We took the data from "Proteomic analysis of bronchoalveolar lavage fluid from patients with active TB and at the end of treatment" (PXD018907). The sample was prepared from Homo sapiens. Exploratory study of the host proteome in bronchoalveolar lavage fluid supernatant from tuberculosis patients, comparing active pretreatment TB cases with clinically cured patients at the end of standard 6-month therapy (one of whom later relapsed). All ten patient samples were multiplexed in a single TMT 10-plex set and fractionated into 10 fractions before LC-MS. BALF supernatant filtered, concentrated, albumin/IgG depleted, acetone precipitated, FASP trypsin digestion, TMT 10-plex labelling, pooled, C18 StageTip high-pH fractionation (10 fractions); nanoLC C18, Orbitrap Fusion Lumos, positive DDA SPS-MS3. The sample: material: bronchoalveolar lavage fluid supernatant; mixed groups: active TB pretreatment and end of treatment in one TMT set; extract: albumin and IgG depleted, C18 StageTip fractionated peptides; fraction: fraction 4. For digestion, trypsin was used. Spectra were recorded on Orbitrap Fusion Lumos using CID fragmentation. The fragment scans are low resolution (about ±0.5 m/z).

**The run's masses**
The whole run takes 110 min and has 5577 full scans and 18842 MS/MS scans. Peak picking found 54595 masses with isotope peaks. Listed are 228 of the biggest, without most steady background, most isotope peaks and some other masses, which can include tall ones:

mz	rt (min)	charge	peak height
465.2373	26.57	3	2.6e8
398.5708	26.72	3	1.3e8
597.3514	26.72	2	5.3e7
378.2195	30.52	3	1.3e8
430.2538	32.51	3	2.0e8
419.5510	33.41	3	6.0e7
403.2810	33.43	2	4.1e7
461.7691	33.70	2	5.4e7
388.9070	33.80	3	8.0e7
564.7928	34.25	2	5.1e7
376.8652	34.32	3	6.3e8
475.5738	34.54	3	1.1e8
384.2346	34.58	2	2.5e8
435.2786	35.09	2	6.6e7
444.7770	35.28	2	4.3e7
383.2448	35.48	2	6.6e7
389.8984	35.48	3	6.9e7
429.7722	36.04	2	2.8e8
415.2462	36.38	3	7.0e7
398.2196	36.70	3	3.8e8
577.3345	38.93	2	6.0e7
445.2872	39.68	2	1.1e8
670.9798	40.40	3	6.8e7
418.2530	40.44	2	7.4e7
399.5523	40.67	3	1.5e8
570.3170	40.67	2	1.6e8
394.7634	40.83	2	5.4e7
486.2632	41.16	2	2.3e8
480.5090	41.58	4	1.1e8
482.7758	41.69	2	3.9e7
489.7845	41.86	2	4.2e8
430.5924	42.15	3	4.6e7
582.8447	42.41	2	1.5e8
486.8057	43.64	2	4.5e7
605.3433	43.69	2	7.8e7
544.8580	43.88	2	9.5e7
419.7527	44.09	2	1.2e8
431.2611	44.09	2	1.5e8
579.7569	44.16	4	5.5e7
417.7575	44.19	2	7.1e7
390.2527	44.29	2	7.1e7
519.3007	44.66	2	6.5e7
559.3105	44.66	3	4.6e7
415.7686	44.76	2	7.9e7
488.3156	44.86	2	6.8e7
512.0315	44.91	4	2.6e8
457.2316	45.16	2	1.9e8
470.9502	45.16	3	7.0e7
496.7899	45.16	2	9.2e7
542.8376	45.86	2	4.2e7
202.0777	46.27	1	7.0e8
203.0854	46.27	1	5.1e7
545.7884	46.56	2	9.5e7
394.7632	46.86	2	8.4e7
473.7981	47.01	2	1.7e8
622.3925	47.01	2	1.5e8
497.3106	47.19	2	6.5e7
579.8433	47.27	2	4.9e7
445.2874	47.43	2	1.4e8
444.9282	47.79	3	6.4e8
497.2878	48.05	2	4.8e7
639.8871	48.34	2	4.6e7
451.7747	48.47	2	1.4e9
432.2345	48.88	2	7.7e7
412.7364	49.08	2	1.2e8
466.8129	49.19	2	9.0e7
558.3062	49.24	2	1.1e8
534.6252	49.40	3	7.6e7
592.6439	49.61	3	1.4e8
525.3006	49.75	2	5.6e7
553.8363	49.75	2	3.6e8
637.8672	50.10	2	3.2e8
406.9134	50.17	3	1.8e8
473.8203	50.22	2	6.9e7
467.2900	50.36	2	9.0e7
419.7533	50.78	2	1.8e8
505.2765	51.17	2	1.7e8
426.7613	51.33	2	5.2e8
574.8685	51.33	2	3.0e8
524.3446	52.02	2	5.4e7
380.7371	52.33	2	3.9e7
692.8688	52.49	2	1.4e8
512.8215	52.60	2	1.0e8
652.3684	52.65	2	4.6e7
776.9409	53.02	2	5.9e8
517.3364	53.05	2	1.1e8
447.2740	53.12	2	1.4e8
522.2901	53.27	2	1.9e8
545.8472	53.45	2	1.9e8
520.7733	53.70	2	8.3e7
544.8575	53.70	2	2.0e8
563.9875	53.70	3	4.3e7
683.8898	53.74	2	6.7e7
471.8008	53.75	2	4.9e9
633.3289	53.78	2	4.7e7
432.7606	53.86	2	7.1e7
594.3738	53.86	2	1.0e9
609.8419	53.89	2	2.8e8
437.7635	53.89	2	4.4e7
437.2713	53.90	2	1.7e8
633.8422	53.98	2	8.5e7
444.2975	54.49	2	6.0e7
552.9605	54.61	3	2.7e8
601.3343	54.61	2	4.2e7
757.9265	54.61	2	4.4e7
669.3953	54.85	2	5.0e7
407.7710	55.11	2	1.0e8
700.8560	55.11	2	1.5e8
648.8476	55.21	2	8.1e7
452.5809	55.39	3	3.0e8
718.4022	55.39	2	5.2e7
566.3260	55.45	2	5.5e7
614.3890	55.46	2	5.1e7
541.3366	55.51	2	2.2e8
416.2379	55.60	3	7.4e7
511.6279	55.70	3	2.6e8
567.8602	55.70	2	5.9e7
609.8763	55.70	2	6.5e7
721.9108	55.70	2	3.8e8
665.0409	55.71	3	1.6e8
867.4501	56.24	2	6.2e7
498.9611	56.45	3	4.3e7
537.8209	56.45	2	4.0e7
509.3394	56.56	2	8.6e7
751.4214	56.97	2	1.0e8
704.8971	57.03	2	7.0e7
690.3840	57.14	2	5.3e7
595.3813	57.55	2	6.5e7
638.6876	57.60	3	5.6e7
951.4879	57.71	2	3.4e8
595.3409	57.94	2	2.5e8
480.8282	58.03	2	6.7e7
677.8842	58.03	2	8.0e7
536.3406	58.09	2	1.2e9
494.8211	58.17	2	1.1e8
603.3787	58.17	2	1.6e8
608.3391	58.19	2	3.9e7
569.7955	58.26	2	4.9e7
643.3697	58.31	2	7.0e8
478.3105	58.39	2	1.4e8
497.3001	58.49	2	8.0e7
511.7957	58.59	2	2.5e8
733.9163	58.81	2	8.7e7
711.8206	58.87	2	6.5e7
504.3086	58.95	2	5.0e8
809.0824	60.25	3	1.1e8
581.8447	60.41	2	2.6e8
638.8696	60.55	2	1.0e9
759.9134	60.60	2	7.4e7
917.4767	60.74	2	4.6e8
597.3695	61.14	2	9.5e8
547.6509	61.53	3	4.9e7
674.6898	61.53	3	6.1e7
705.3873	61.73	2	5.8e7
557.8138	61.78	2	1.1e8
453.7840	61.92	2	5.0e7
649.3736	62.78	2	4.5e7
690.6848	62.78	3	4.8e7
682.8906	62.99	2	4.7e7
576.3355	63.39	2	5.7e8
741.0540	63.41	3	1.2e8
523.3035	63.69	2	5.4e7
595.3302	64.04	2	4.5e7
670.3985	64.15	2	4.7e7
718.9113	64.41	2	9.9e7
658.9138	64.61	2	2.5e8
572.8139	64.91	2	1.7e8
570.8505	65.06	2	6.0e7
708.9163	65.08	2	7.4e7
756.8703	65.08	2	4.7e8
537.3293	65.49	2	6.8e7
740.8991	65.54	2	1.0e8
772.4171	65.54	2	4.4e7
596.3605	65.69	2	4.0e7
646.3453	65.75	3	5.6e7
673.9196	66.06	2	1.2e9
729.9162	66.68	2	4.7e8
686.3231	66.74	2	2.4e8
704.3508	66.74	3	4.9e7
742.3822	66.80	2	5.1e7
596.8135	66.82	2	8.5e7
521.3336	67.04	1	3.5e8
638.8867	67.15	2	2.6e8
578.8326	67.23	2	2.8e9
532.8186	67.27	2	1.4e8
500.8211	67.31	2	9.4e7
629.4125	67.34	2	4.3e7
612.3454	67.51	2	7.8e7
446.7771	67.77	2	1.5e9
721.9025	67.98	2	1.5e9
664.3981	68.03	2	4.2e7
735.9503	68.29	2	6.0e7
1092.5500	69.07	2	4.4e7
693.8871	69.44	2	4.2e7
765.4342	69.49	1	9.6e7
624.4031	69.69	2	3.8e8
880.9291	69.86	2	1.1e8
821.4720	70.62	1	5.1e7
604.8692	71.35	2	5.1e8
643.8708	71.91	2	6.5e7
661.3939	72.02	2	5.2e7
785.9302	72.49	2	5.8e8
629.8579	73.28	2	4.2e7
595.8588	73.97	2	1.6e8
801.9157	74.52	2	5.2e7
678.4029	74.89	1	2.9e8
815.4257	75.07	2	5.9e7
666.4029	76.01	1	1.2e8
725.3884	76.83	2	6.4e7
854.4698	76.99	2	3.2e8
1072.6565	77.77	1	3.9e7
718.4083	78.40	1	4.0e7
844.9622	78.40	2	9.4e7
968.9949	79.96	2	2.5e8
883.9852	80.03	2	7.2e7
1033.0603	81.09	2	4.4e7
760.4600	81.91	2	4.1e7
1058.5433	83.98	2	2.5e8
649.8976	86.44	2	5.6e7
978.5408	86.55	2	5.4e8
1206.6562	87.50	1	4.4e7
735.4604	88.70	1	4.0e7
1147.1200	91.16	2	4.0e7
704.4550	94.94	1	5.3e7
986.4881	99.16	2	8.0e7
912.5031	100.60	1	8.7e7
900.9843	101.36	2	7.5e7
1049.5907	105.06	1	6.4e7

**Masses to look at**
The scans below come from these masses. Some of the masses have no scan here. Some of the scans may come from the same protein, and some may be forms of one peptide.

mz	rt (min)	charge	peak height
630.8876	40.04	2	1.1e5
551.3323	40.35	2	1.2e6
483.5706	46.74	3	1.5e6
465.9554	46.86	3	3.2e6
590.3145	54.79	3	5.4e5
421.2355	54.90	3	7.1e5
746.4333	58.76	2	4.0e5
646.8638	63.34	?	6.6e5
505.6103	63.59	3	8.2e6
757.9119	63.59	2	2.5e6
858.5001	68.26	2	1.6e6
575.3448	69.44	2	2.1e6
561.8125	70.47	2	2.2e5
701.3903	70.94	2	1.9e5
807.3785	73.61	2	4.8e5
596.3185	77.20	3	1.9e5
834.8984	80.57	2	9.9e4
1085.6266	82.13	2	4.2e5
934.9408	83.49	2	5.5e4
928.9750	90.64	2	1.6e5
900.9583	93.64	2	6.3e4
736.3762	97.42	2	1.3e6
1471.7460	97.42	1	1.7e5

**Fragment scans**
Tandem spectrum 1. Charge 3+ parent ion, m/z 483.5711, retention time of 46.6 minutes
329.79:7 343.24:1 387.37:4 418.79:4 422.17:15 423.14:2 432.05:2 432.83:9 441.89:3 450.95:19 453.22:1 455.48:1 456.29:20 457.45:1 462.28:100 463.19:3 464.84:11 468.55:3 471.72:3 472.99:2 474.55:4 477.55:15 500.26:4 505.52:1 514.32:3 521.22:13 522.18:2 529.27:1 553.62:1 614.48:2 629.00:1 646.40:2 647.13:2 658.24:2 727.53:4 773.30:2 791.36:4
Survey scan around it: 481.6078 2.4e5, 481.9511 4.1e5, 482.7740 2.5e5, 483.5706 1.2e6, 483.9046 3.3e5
Sequence: (+229.16)-IWM(+15.99)DHVSC(+57.02)R (confident, 99%)
Ion assignments: y(3) 422.17, y(4) 521.22, y(5)²⁺ 329.79, b(4) 791.36, b(5)²⁺ 464.84, b(6)²⁺ 514.32, precursor-H2O³⁺ 477.55, y(3) iso1 423.14, y(4) iso1 522.18

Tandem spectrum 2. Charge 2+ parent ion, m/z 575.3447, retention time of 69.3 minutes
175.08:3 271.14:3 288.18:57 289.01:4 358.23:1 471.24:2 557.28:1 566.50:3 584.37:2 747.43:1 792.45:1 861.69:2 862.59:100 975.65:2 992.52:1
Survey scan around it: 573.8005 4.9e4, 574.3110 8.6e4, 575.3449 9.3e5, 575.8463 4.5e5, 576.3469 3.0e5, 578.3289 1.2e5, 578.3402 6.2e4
Sequence: (+229.16)-QLLYDIR (confident, 99%)
Ion assignments: y(1) 175.08, y(2) 288.18, y(6) 792.45, b(1) 358.23, b(3) 584.37, b(4) 747.43, b(5) 862.59, b(6) 975.65, y(2)-NH3 271.14

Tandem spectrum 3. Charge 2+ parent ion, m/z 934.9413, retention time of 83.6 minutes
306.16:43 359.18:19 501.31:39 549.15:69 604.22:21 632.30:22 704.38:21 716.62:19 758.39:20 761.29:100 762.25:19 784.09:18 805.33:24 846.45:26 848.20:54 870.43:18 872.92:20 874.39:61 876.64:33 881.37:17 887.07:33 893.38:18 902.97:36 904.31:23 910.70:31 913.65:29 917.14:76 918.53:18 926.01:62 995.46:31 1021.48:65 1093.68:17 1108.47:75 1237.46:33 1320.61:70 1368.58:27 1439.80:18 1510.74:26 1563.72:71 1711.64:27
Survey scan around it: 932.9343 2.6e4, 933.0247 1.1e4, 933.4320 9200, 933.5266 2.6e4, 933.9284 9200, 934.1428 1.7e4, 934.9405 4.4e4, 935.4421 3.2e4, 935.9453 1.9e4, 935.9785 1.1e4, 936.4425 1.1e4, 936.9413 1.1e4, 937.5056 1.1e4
Sequence: (+229.16)-EAAMELFSPDQDMR (confident, 99%)
Ion assignments: y(2) 306.16, y(4) 549.15, y(7) 848.20, y(8) 995.46, y(9) 1108.47, y(10) 1237.46, y(11) 1368.58, y(12) 1439.80, y(13) 1510.74, b(1) 359.18, b(3) 501.31, b(4) 632.30, b(6) 874.39, b(7) 1021.48, b(10) 1320.61, b(12) 1563.72, a(4) 604.22, a(6) 846.45, y(6) or b(5) 761.29, precursor-H2O²⁺ 926.01

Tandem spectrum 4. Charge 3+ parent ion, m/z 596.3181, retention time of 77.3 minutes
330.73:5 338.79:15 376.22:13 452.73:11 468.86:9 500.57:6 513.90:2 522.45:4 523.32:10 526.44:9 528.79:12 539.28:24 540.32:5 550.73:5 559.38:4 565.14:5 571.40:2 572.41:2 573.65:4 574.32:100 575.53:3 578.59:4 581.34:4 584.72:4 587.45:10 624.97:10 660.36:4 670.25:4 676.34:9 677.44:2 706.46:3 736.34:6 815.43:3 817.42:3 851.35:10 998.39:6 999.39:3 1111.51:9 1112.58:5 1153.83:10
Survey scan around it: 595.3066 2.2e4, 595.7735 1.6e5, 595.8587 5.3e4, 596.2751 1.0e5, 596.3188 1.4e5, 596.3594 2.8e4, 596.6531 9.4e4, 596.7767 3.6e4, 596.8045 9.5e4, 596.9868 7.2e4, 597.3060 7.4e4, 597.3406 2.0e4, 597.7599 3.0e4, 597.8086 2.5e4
Sequence: (+229.16)-EVYDDFLHYK(+229.16) (confident, 99%)
Ion assignments: y(1) 376.22, y(2) 539.28, y(3) 676.34, y(3)²⁺ 338.79, y(5)²⁺ 468.86, y(6)²⁺ 526.44, b(4) 736.34, b(5) 851.35, b(6) 998.39, b(7) 1111.51, b(8)²⁺ 624.97, y(2) iso1 540.32, y(3) iso1 677.44, b(6) iso1 999.39, b(7) iso1 1112.58

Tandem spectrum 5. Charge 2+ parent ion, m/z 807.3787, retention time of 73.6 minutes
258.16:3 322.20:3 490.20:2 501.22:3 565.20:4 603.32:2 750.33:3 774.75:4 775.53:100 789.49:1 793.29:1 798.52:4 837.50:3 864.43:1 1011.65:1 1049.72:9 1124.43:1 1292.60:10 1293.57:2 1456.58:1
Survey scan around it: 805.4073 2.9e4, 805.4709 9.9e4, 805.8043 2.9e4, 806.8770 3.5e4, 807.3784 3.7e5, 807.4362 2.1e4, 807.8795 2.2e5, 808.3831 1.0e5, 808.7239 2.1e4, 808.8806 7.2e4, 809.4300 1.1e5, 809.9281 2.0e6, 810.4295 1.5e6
Sequence: (+229.16)-MELFSPDQDM(+15.99)R (confident, 99%)
Ion assignments: y(2) 322.20, y(4) 565.20, b(2) 490.20, b(3) 603.32, b(4) 750.33, b(5) 837.50, b(7) 1049.72, b(9) 1292.60, precursor-H2O²⁺ 798.52, b(9) iso1 1293.57

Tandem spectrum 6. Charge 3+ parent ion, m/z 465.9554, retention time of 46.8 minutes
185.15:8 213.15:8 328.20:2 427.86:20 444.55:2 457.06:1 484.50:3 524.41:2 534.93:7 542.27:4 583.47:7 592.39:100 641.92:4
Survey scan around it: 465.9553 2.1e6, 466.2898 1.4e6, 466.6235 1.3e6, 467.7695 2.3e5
Sequence: LVDTLPQK(+229.16)PR (confident, 99%)
Ion assignments: y(5)²⁺ 427.86, y(6)²⁺ 484.50, y(7)²⁺ 534.93, y(8)²⁺ 592.39, y(9)²⁺ 641.92, b(2) 213.15, b(3) 328.20, b(5) 542.27, y(8)-H2O²⁺ 583.47, a(2) 185.15

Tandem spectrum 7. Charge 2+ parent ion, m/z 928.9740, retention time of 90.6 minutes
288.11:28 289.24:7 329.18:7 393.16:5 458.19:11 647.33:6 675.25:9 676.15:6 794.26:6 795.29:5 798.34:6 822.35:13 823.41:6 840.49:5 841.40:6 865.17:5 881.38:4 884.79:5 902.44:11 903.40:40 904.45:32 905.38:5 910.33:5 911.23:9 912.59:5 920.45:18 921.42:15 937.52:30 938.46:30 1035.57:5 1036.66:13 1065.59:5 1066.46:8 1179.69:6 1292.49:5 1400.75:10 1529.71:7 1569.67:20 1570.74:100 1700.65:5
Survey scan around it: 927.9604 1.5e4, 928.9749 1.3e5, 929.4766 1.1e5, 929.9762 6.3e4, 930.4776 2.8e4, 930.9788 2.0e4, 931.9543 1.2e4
Against scan 2, this peptide measures about 707.26 Da heavier. Recurring here: that scan's y(2). Shifted by that mass: scan 2's b(1) to 1065.59 (b(7) here), b(5) to 1569.67 (b(11) here).
Sequence: (+229.16)-VEGC(+57.02)FN(+0.98)QLLYDIR (confident, 99%)
Ion assignments: y(2) 288.11, y(7) 920.45, y(8) 1035.57, b(1) 329.18, b(2) 458.19, b(4) 675.25, b(5) 822.35, b(6) 937.52, b(7) 1065.59, b(11) 1569.67, y(7)-H2O 902.44, y(7)-NH3 903.40, a(4) 647.33, a(5) 794.26, b(5) iso1 823.41

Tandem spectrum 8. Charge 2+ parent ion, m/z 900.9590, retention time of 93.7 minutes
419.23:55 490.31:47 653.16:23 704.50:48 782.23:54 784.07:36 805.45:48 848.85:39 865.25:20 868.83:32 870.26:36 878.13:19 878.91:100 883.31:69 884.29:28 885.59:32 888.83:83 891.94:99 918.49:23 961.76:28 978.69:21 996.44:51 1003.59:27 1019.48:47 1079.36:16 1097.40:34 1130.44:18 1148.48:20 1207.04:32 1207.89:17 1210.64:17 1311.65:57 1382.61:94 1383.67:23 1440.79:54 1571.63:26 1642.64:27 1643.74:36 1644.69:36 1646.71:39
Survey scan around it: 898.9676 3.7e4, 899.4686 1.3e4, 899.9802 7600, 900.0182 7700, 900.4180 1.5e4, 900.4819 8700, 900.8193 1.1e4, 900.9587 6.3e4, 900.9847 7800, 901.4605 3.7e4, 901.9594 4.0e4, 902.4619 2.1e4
Sequence: (+229.16)-MEYETLTLGDMIR (confident, 99%)
Ion assignments: y(3) 419.23, y(6) 704.50, y(7) 805.45, y(8) 918.49, y(9) 1019.48, y(10) 1148.48, y(11) 1311.65, y(12) 1440.79, b(2) 490.31, b(3) 653.16, b(4) 782.23, b(5) 883.31, b(6) 996.44, b(7) 1097.40, b(8) 1210.64, b(10) 1382.61, y(10)-H2O 1130.44, b(5)-H2O 865.25, b(7)-H2O 1079.36, precursor-H2O²⁺ 891.94, b(5) iso1 884.29, b(10) iso1 1383.67

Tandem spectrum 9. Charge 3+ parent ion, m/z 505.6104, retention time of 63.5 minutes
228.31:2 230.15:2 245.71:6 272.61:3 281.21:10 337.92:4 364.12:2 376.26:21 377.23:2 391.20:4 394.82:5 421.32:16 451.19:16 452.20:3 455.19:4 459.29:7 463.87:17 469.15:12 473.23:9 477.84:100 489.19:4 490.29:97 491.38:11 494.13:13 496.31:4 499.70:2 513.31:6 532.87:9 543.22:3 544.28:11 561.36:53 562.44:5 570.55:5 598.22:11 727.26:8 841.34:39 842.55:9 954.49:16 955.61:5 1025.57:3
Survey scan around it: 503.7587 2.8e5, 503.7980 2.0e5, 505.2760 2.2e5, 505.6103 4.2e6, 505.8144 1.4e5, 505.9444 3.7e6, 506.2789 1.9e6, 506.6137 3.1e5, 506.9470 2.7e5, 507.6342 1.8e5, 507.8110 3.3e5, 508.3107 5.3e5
Sequence: (+229.16)-FIAVEQEFFR (fairly confident, 95%)
Ion assignments: y(3) 469.15, y(4) 598.22, y(5)²⁺ 364.12, y(7) 954.49, y(7)²⁺ 477.84, y(8) 1025.57, y(8)²⁺ 513.31, b(1) 377.23, b(2) 490.29, b(3) 561.36, b(3)²⁺ 281.21, b(6)²⁺ 459.29, y(3)-H2O 451.19, b(2)-NH3 473.23, b(3)-NH3 544.28, precursor-H2O³⁺ 499.70, b(2) iso1 491.38, b(3) iso1 562.44, y(7) iso1 955.61

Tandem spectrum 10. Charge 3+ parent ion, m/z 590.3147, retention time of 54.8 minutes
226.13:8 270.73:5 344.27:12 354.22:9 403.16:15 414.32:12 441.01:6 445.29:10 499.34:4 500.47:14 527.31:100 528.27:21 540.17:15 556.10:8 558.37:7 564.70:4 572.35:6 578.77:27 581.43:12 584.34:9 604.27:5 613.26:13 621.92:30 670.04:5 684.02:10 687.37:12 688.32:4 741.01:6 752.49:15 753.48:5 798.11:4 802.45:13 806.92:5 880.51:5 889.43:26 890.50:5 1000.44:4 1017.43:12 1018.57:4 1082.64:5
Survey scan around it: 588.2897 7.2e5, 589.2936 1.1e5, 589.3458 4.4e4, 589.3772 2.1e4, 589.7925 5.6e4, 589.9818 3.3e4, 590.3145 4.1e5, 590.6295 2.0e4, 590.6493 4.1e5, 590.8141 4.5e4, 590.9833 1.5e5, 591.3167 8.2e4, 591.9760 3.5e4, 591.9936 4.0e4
Sequence: (+229.16)-LAIPQQSDFHNNR (confident, 99%)
Ion assignments: y(3) 403.16, y(4) 540.17, y(4)²⁺ 270.73, y(5) 687.37, y(5)²⁺ 344.27, y(6) 802.45, y(7) 889.43, y(7)²⁺ 445.29, y(8) 1017.43, y(10)²⁺ 621.92, b(2) 414.32, b(3) 527.31, b(5) 752.49, b(6) 880.51, b(6)²⁺ 441.01, b(8) 1082.64, b(10)²⁺ 684.02, b(11)²⁺ 741.01, b(12)²⁺ 798.11, y(8)-NH3 1000.44, y(8)-H2O²⁺ 500.47, a(3) 499.34, y(10)-NH3²⁺ or y(10)-H2O²⁺ 613.26, precursor-H2O³⁺ 584.34, b(3) iso1 528.27, y(5) iso1 688.32, b(5) iso1 753.48, y(7) iso1 890.50, y(8) iso1 1018.57

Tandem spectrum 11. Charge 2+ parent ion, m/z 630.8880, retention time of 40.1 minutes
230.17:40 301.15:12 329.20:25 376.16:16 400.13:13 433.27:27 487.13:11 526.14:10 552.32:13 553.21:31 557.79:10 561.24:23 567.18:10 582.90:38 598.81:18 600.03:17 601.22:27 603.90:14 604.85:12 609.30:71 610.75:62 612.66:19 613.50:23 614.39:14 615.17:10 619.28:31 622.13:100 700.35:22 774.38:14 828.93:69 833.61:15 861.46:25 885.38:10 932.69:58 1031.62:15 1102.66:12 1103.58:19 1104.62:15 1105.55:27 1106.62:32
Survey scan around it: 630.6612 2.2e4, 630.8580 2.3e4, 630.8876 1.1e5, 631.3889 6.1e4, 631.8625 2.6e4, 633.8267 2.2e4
Sequence: (+229.16)-VASNVQGK(+229.16) (confident, 99%)
Ion assignments: y(1) 376.16, y(2) 433.27, y(3) 561.24, y(5) 774.38, y(6) 861.46, y(7) 932.69, b(1) 329.20, b(2) 400.13, b(3) 487.13, b(4) 601.22, b(5) 700.35, b(7) 885.38, a(1) 301.15, precursor-H2O²⁺ 622.13

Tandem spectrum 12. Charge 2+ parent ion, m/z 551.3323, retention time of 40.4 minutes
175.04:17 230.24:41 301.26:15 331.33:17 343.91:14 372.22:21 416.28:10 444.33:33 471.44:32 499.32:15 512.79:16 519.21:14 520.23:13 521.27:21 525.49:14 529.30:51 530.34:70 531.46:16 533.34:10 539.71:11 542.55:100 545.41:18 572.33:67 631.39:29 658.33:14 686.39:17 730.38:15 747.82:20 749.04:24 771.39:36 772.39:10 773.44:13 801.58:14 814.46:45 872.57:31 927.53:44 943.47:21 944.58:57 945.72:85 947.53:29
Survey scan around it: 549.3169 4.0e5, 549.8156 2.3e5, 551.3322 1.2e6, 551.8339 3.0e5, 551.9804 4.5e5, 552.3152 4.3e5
Sequence: (+229.16)-TIQNQLR (confident, 99%)
Ion assignments: y(1) 175.04, y(4) 530.34, y(5) 658.33, y(6) 771.39, b(1) 331.33, b(2) 444.33, b(3) 572.33, b(4) 686.39, b(5) 814.46, b(6) 927.53, y(3) or a(2) 416.28, precursor-H2O²⁺ 542.55, y(4) iso1 531.46, y(6) iso1 772.39

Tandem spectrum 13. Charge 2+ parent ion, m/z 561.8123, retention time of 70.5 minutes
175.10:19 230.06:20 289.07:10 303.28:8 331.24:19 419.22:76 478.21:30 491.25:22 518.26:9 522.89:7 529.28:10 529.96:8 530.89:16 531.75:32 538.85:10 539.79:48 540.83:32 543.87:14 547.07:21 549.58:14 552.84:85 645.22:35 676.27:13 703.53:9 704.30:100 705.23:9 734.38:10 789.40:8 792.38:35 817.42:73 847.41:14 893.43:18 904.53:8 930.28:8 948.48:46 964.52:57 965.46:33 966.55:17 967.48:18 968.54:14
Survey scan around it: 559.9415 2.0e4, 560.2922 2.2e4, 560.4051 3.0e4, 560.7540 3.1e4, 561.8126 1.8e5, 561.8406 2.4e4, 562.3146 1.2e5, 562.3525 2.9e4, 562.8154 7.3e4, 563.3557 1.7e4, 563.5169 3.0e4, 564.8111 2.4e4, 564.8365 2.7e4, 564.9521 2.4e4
Sequence: (+229.16)-TFPELMR (confident, 98%)
Ion assignments: y(1) 175.10, y(3) 419.22, y(5) 645.22, y(6) 792.38, b(1) 331.24, b(2) 478.21, b(4) 704.30, b(5) 817.42, b(6) 948.48, y(2)-NH3 289.07, b(6)-H2O 930.28, a(1) 303.28, a(5) 789.40, precursor-H2O²⁺ 552.84, b(4) iso1 705.23

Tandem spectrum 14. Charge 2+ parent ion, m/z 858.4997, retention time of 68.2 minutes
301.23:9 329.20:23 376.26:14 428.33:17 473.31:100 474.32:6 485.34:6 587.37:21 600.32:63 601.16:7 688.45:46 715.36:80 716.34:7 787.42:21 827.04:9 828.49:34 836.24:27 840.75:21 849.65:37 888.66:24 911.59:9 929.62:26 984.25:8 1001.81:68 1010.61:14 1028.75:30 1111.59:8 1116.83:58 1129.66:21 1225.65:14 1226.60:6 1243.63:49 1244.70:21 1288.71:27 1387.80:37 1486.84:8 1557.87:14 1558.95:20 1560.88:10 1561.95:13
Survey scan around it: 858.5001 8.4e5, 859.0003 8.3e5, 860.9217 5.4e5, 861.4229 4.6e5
Sequence: (+229.16)-VVGDDLTVTNPK(+229.16) (confident, 99%)
Ion assignments: y(1) 376.26, y(2) 473.31, y(3) 587.37, y(4) 688.45, y(5) 787.42, y(6) 888.66, y(7) 1001.81, y(8) 1116.83, y(10) 1288.71, y(11) 1387.80, b(1) 329.20, b(2) 428.33, b(3) 485.34, b(4) 600.32, b(5) 715.36, b(6) 828.49, b(7) 929.62, b(8) 1028.75, b(9) 1129.66, b(10) 1243.63, b(7)-H2O 911.59, b(8)-H2O 1010.61, b(9)-H2O 1111.59, b(10)-H2O 1225.65, a(1) 301.23, precursor-H2O²⁺ 849.65, y(2) iso1 474.32, b(4) iso1 601.16, b(5) iso1 716.34, b(10) iso1 1244.70

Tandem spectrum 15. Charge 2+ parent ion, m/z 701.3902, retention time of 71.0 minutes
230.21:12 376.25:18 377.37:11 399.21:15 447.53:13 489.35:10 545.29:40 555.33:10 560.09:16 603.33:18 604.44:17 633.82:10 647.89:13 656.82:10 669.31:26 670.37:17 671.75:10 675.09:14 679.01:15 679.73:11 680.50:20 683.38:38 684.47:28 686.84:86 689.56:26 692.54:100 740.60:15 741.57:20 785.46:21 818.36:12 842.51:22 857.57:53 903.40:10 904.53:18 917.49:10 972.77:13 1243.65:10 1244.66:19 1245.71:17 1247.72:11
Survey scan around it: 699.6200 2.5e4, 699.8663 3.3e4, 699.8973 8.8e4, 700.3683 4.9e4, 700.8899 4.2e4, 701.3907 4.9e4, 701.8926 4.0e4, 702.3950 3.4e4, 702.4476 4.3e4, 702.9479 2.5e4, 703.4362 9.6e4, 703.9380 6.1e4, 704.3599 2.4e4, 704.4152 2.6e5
Sequence: (+229.16)-SLDC(+57.02)LVVGGPR (tentative, 45%); or something unlisted (tentative, 55%)
Ion assignments: y(8) 857.57, b(3) 545.29, b(5) 818.36, b(6) 917.49, y(7)-NH3 680.50, precursor-H2O²⁺ 692.54

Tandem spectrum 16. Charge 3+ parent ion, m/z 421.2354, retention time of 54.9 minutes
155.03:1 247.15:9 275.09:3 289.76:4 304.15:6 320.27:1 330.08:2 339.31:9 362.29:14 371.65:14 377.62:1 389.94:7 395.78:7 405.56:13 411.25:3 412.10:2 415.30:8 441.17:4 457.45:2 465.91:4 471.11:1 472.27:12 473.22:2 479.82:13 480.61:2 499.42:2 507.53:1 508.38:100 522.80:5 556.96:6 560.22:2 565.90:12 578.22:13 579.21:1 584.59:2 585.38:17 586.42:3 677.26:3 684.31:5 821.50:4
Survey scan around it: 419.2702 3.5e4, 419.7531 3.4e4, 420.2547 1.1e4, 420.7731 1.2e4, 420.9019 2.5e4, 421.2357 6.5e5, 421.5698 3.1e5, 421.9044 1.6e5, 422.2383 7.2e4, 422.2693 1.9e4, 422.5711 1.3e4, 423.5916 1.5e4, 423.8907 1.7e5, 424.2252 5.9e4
Sequence: (+229.16)-LELVHHGPM (confident, 99%)
Ion assignments: y(2) 247.15, y(3) 304.15, y(4) 441.17, y(5) 578.22, y(5)²⁺ 289.76, y(6) 677.26, y(6)²⁺ 339.31, y(7)²⁺ 395.78, b(2) 472.27, b(3) 585.38, b(4) 684.31, b(5) 821.50, b(5)²⁺ 411.25, b(6)²⁺ 479.82, b(7)²⁺ 508.38, b(8)²⁺ 556.96, b(8)³⁺ 371.65, precursor-H2O³⁺ 415.30, b(2) iso1 473.22, y(5) iso1 579.21, b(3) iso1 586.42

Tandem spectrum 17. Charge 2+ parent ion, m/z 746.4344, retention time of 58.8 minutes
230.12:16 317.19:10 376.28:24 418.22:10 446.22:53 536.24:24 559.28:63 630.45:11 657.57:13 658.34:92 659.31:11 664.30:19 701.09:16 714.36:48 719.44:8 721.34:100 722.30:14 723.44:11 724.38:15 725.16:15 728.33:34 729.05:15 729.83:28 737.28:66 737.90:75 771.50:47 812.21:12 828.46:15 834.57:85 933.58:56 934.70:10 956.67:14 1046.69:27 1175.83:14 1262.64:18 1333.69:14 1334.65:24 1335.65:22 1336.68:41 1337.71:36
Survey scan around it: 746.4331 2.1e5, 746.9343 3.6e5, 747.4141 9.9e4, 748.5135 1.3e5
Sequence: (+229.16)-SEIVIGQC(+57.02)K(+229.16) (confident, 99%)
Ion assignments: y(1) 376.28, y(2) 536.24, y(3) 664.30, y(4) 721.34, y(5) 834.57, y(6) 933.58, y(7) 1046.69, y(8) 1175.83, b(1) 317.19, b(2) 446.22, b(3) 559.28, b(4) 658.34, b(5) 771.50, b(6) 828.46, b(7) 956.67, a(2) 418.22, precursor-H2O²⁺ 737.28, b(4) iso1 659.31, y(4) iso1 722.30, y(6) iso1 934.70

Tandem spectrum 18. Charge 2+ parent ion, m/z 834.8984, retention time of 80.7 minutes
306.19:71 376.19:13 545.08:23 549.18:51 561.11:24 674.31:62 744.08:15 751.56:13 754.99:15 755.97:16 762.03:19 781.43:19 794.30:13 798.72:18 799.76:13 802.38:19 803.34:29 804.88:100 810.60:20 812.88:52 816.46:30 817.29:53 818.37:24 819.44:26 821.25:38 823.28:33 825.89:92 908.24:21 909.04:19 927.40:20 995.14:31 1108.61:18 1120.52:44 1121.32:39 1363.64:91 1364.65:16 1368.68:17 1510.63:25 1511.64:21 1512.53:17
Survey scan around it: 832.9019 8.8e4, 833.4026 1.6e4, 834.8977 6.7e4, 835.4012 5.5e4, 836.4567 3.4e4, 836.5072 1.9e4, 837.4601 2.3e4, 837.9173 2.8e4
Compared with scan 3, the neutral mass is about 200.09 Da lighter. The peaks in common include that scan's y(2), y(4), y(8), y(9) and y(11). Shifted by that mass: scan 3's b(6) to 674.31 (b(4) here), b(7) to 821.25 (b(5) here), b(10) to 1120.52 (b(8) here), b(12) to 1363.64 (b(10) here).
Sequence: (+229.16)-AMELFSPDQDMR (confident, 99%)
Ion assignments: y(2) 306.19, y(4) 549.18, y(8) 995.14, y(9) 1108.61, y(11) 1368.68, b(3) 561.11, b(4) 674.31, b(5) 821.25, b(6) 908.24, b(8) 1120.52, b(10) 1363.64, b(5)-H2O 803.34, precursor-H2O²⁺ 825.89, b(10) iso1 1364.65

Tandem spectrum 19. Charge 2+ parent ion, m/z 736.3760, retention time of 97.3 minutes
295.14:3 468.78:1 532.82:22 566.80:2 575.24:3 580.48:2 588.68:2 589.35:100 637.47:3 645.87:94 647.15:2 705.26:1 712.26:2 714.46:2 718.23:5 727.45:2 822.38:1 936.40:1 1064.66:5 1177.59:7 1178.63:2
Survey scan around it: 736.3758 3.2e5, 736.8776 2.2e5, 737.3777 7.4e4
Sequence: (+229.16)-VEGC(+57.02)FNQLLY (fairly confident, 90%)
Ion assignments: y(2) 295.14, b(5) 822.38, b(6) 936.40, b(7) 1064.66, b(7)²⁺ 532.82, b(8) 1177.59, precursor-H2O²⁺ 727.45, b(8) iso1 1178.63

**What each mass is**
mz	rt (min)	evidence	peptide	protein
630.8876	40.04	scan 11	(+229.16)-VASNVQGK(+229.16)	CSF1R
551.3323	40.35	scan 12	(+229.16)-TIQNQLR	ITGAM
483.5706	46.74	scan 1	(+229.16)-IWM(+15.99)DHVSC(+57.02)R	CD163
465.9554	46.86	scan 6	LVDTLPQK(+229.16)PR	SCGB1A1
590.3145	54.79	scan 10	(+229.16)-LAIPQQSDFHNNR	CSF1R
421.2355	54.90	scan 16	(+229.16)-LELVHHGPM	CTSC
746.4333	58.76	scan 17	(+229.16)-SEIVIGQC(+57.02)K(+229.16)	HRG
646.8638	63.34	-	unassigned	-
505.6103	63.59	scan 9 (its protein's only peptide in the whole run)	(+229.16)-FIAVEQEFFR	MAN2B2 (rests on one peptide)
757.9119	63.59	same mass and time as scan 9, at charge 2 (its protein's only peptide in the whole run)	(+229.16)-FIAVEQEFFR	MAN2B2 (rests on one peptide)
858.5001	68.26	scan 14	(+229.16)-VVGDDLTVTNPK(+229.16)	ENO1
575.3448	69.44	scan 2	(+229.16)-QLLYDIR	TSPAN1 (or a close relative)
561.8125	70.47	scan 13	(+229.16)-TFPELMR	HEXA
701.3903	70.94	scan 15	(+229.16)-SLDC(+57.02)LVVGGPR (only a guess)	ITGAM, if the peptide is right
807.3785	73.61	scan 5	(+229.16)-MELFSPDQDM(+15.99)R	SCGB1A1
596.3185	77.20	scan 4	(+229.16)-EVYDDFLHYK(+229.16)	CTSC
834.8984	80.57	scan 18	(+229.16)-AMELFSPDQDMR	SCGB1A1
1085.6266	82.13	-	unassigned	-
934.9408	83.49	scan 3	(+229.16)-EAAMELFSPDQDMR	SCGB1A1
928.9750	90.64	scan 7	(+229.16)-VEGC(+57.02)FN(+0.98)QLLYDIR	TSPAN1
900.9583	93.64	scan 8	(+229.16)-MEYETLTLGDMIR	CTSC
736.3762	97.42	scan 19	(+229.16)-VEGC(+57.02)FNQLLY	TSPAN1
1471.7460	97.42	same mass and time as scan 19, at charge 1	(+229.16)-VEGC(+57.02)FNQLLY	TSPAN1

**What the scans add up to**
- Scans 2, 7 and 19: 3 peptides of Tetraspanin-1 (TSPAN1, O60635). These scans cover residues 197-209 of its 241 residues. 1 of the peptides could also come from a close relative.
- Scans 3, 5, 6 and 18: 4 peptides of Uteroglobin (SCGB1A1, P11684). These scans cover residues 43-56 and 65-74 of its 91 residues.
- Scans 4, 8 and 16: 3 peptides of Dipeptidyl peptidase 1 (CTSC, P53634). These scans cover residues 191-203, 362-370 and 375-384 of its 463 residues.
- Scans 10 and 11: 2 peptides of Macrophage colony-stimulating factor 1 receptor (CSF1R, P07333). These scans cover residues 244-256 and 279-286 of its 972 residues.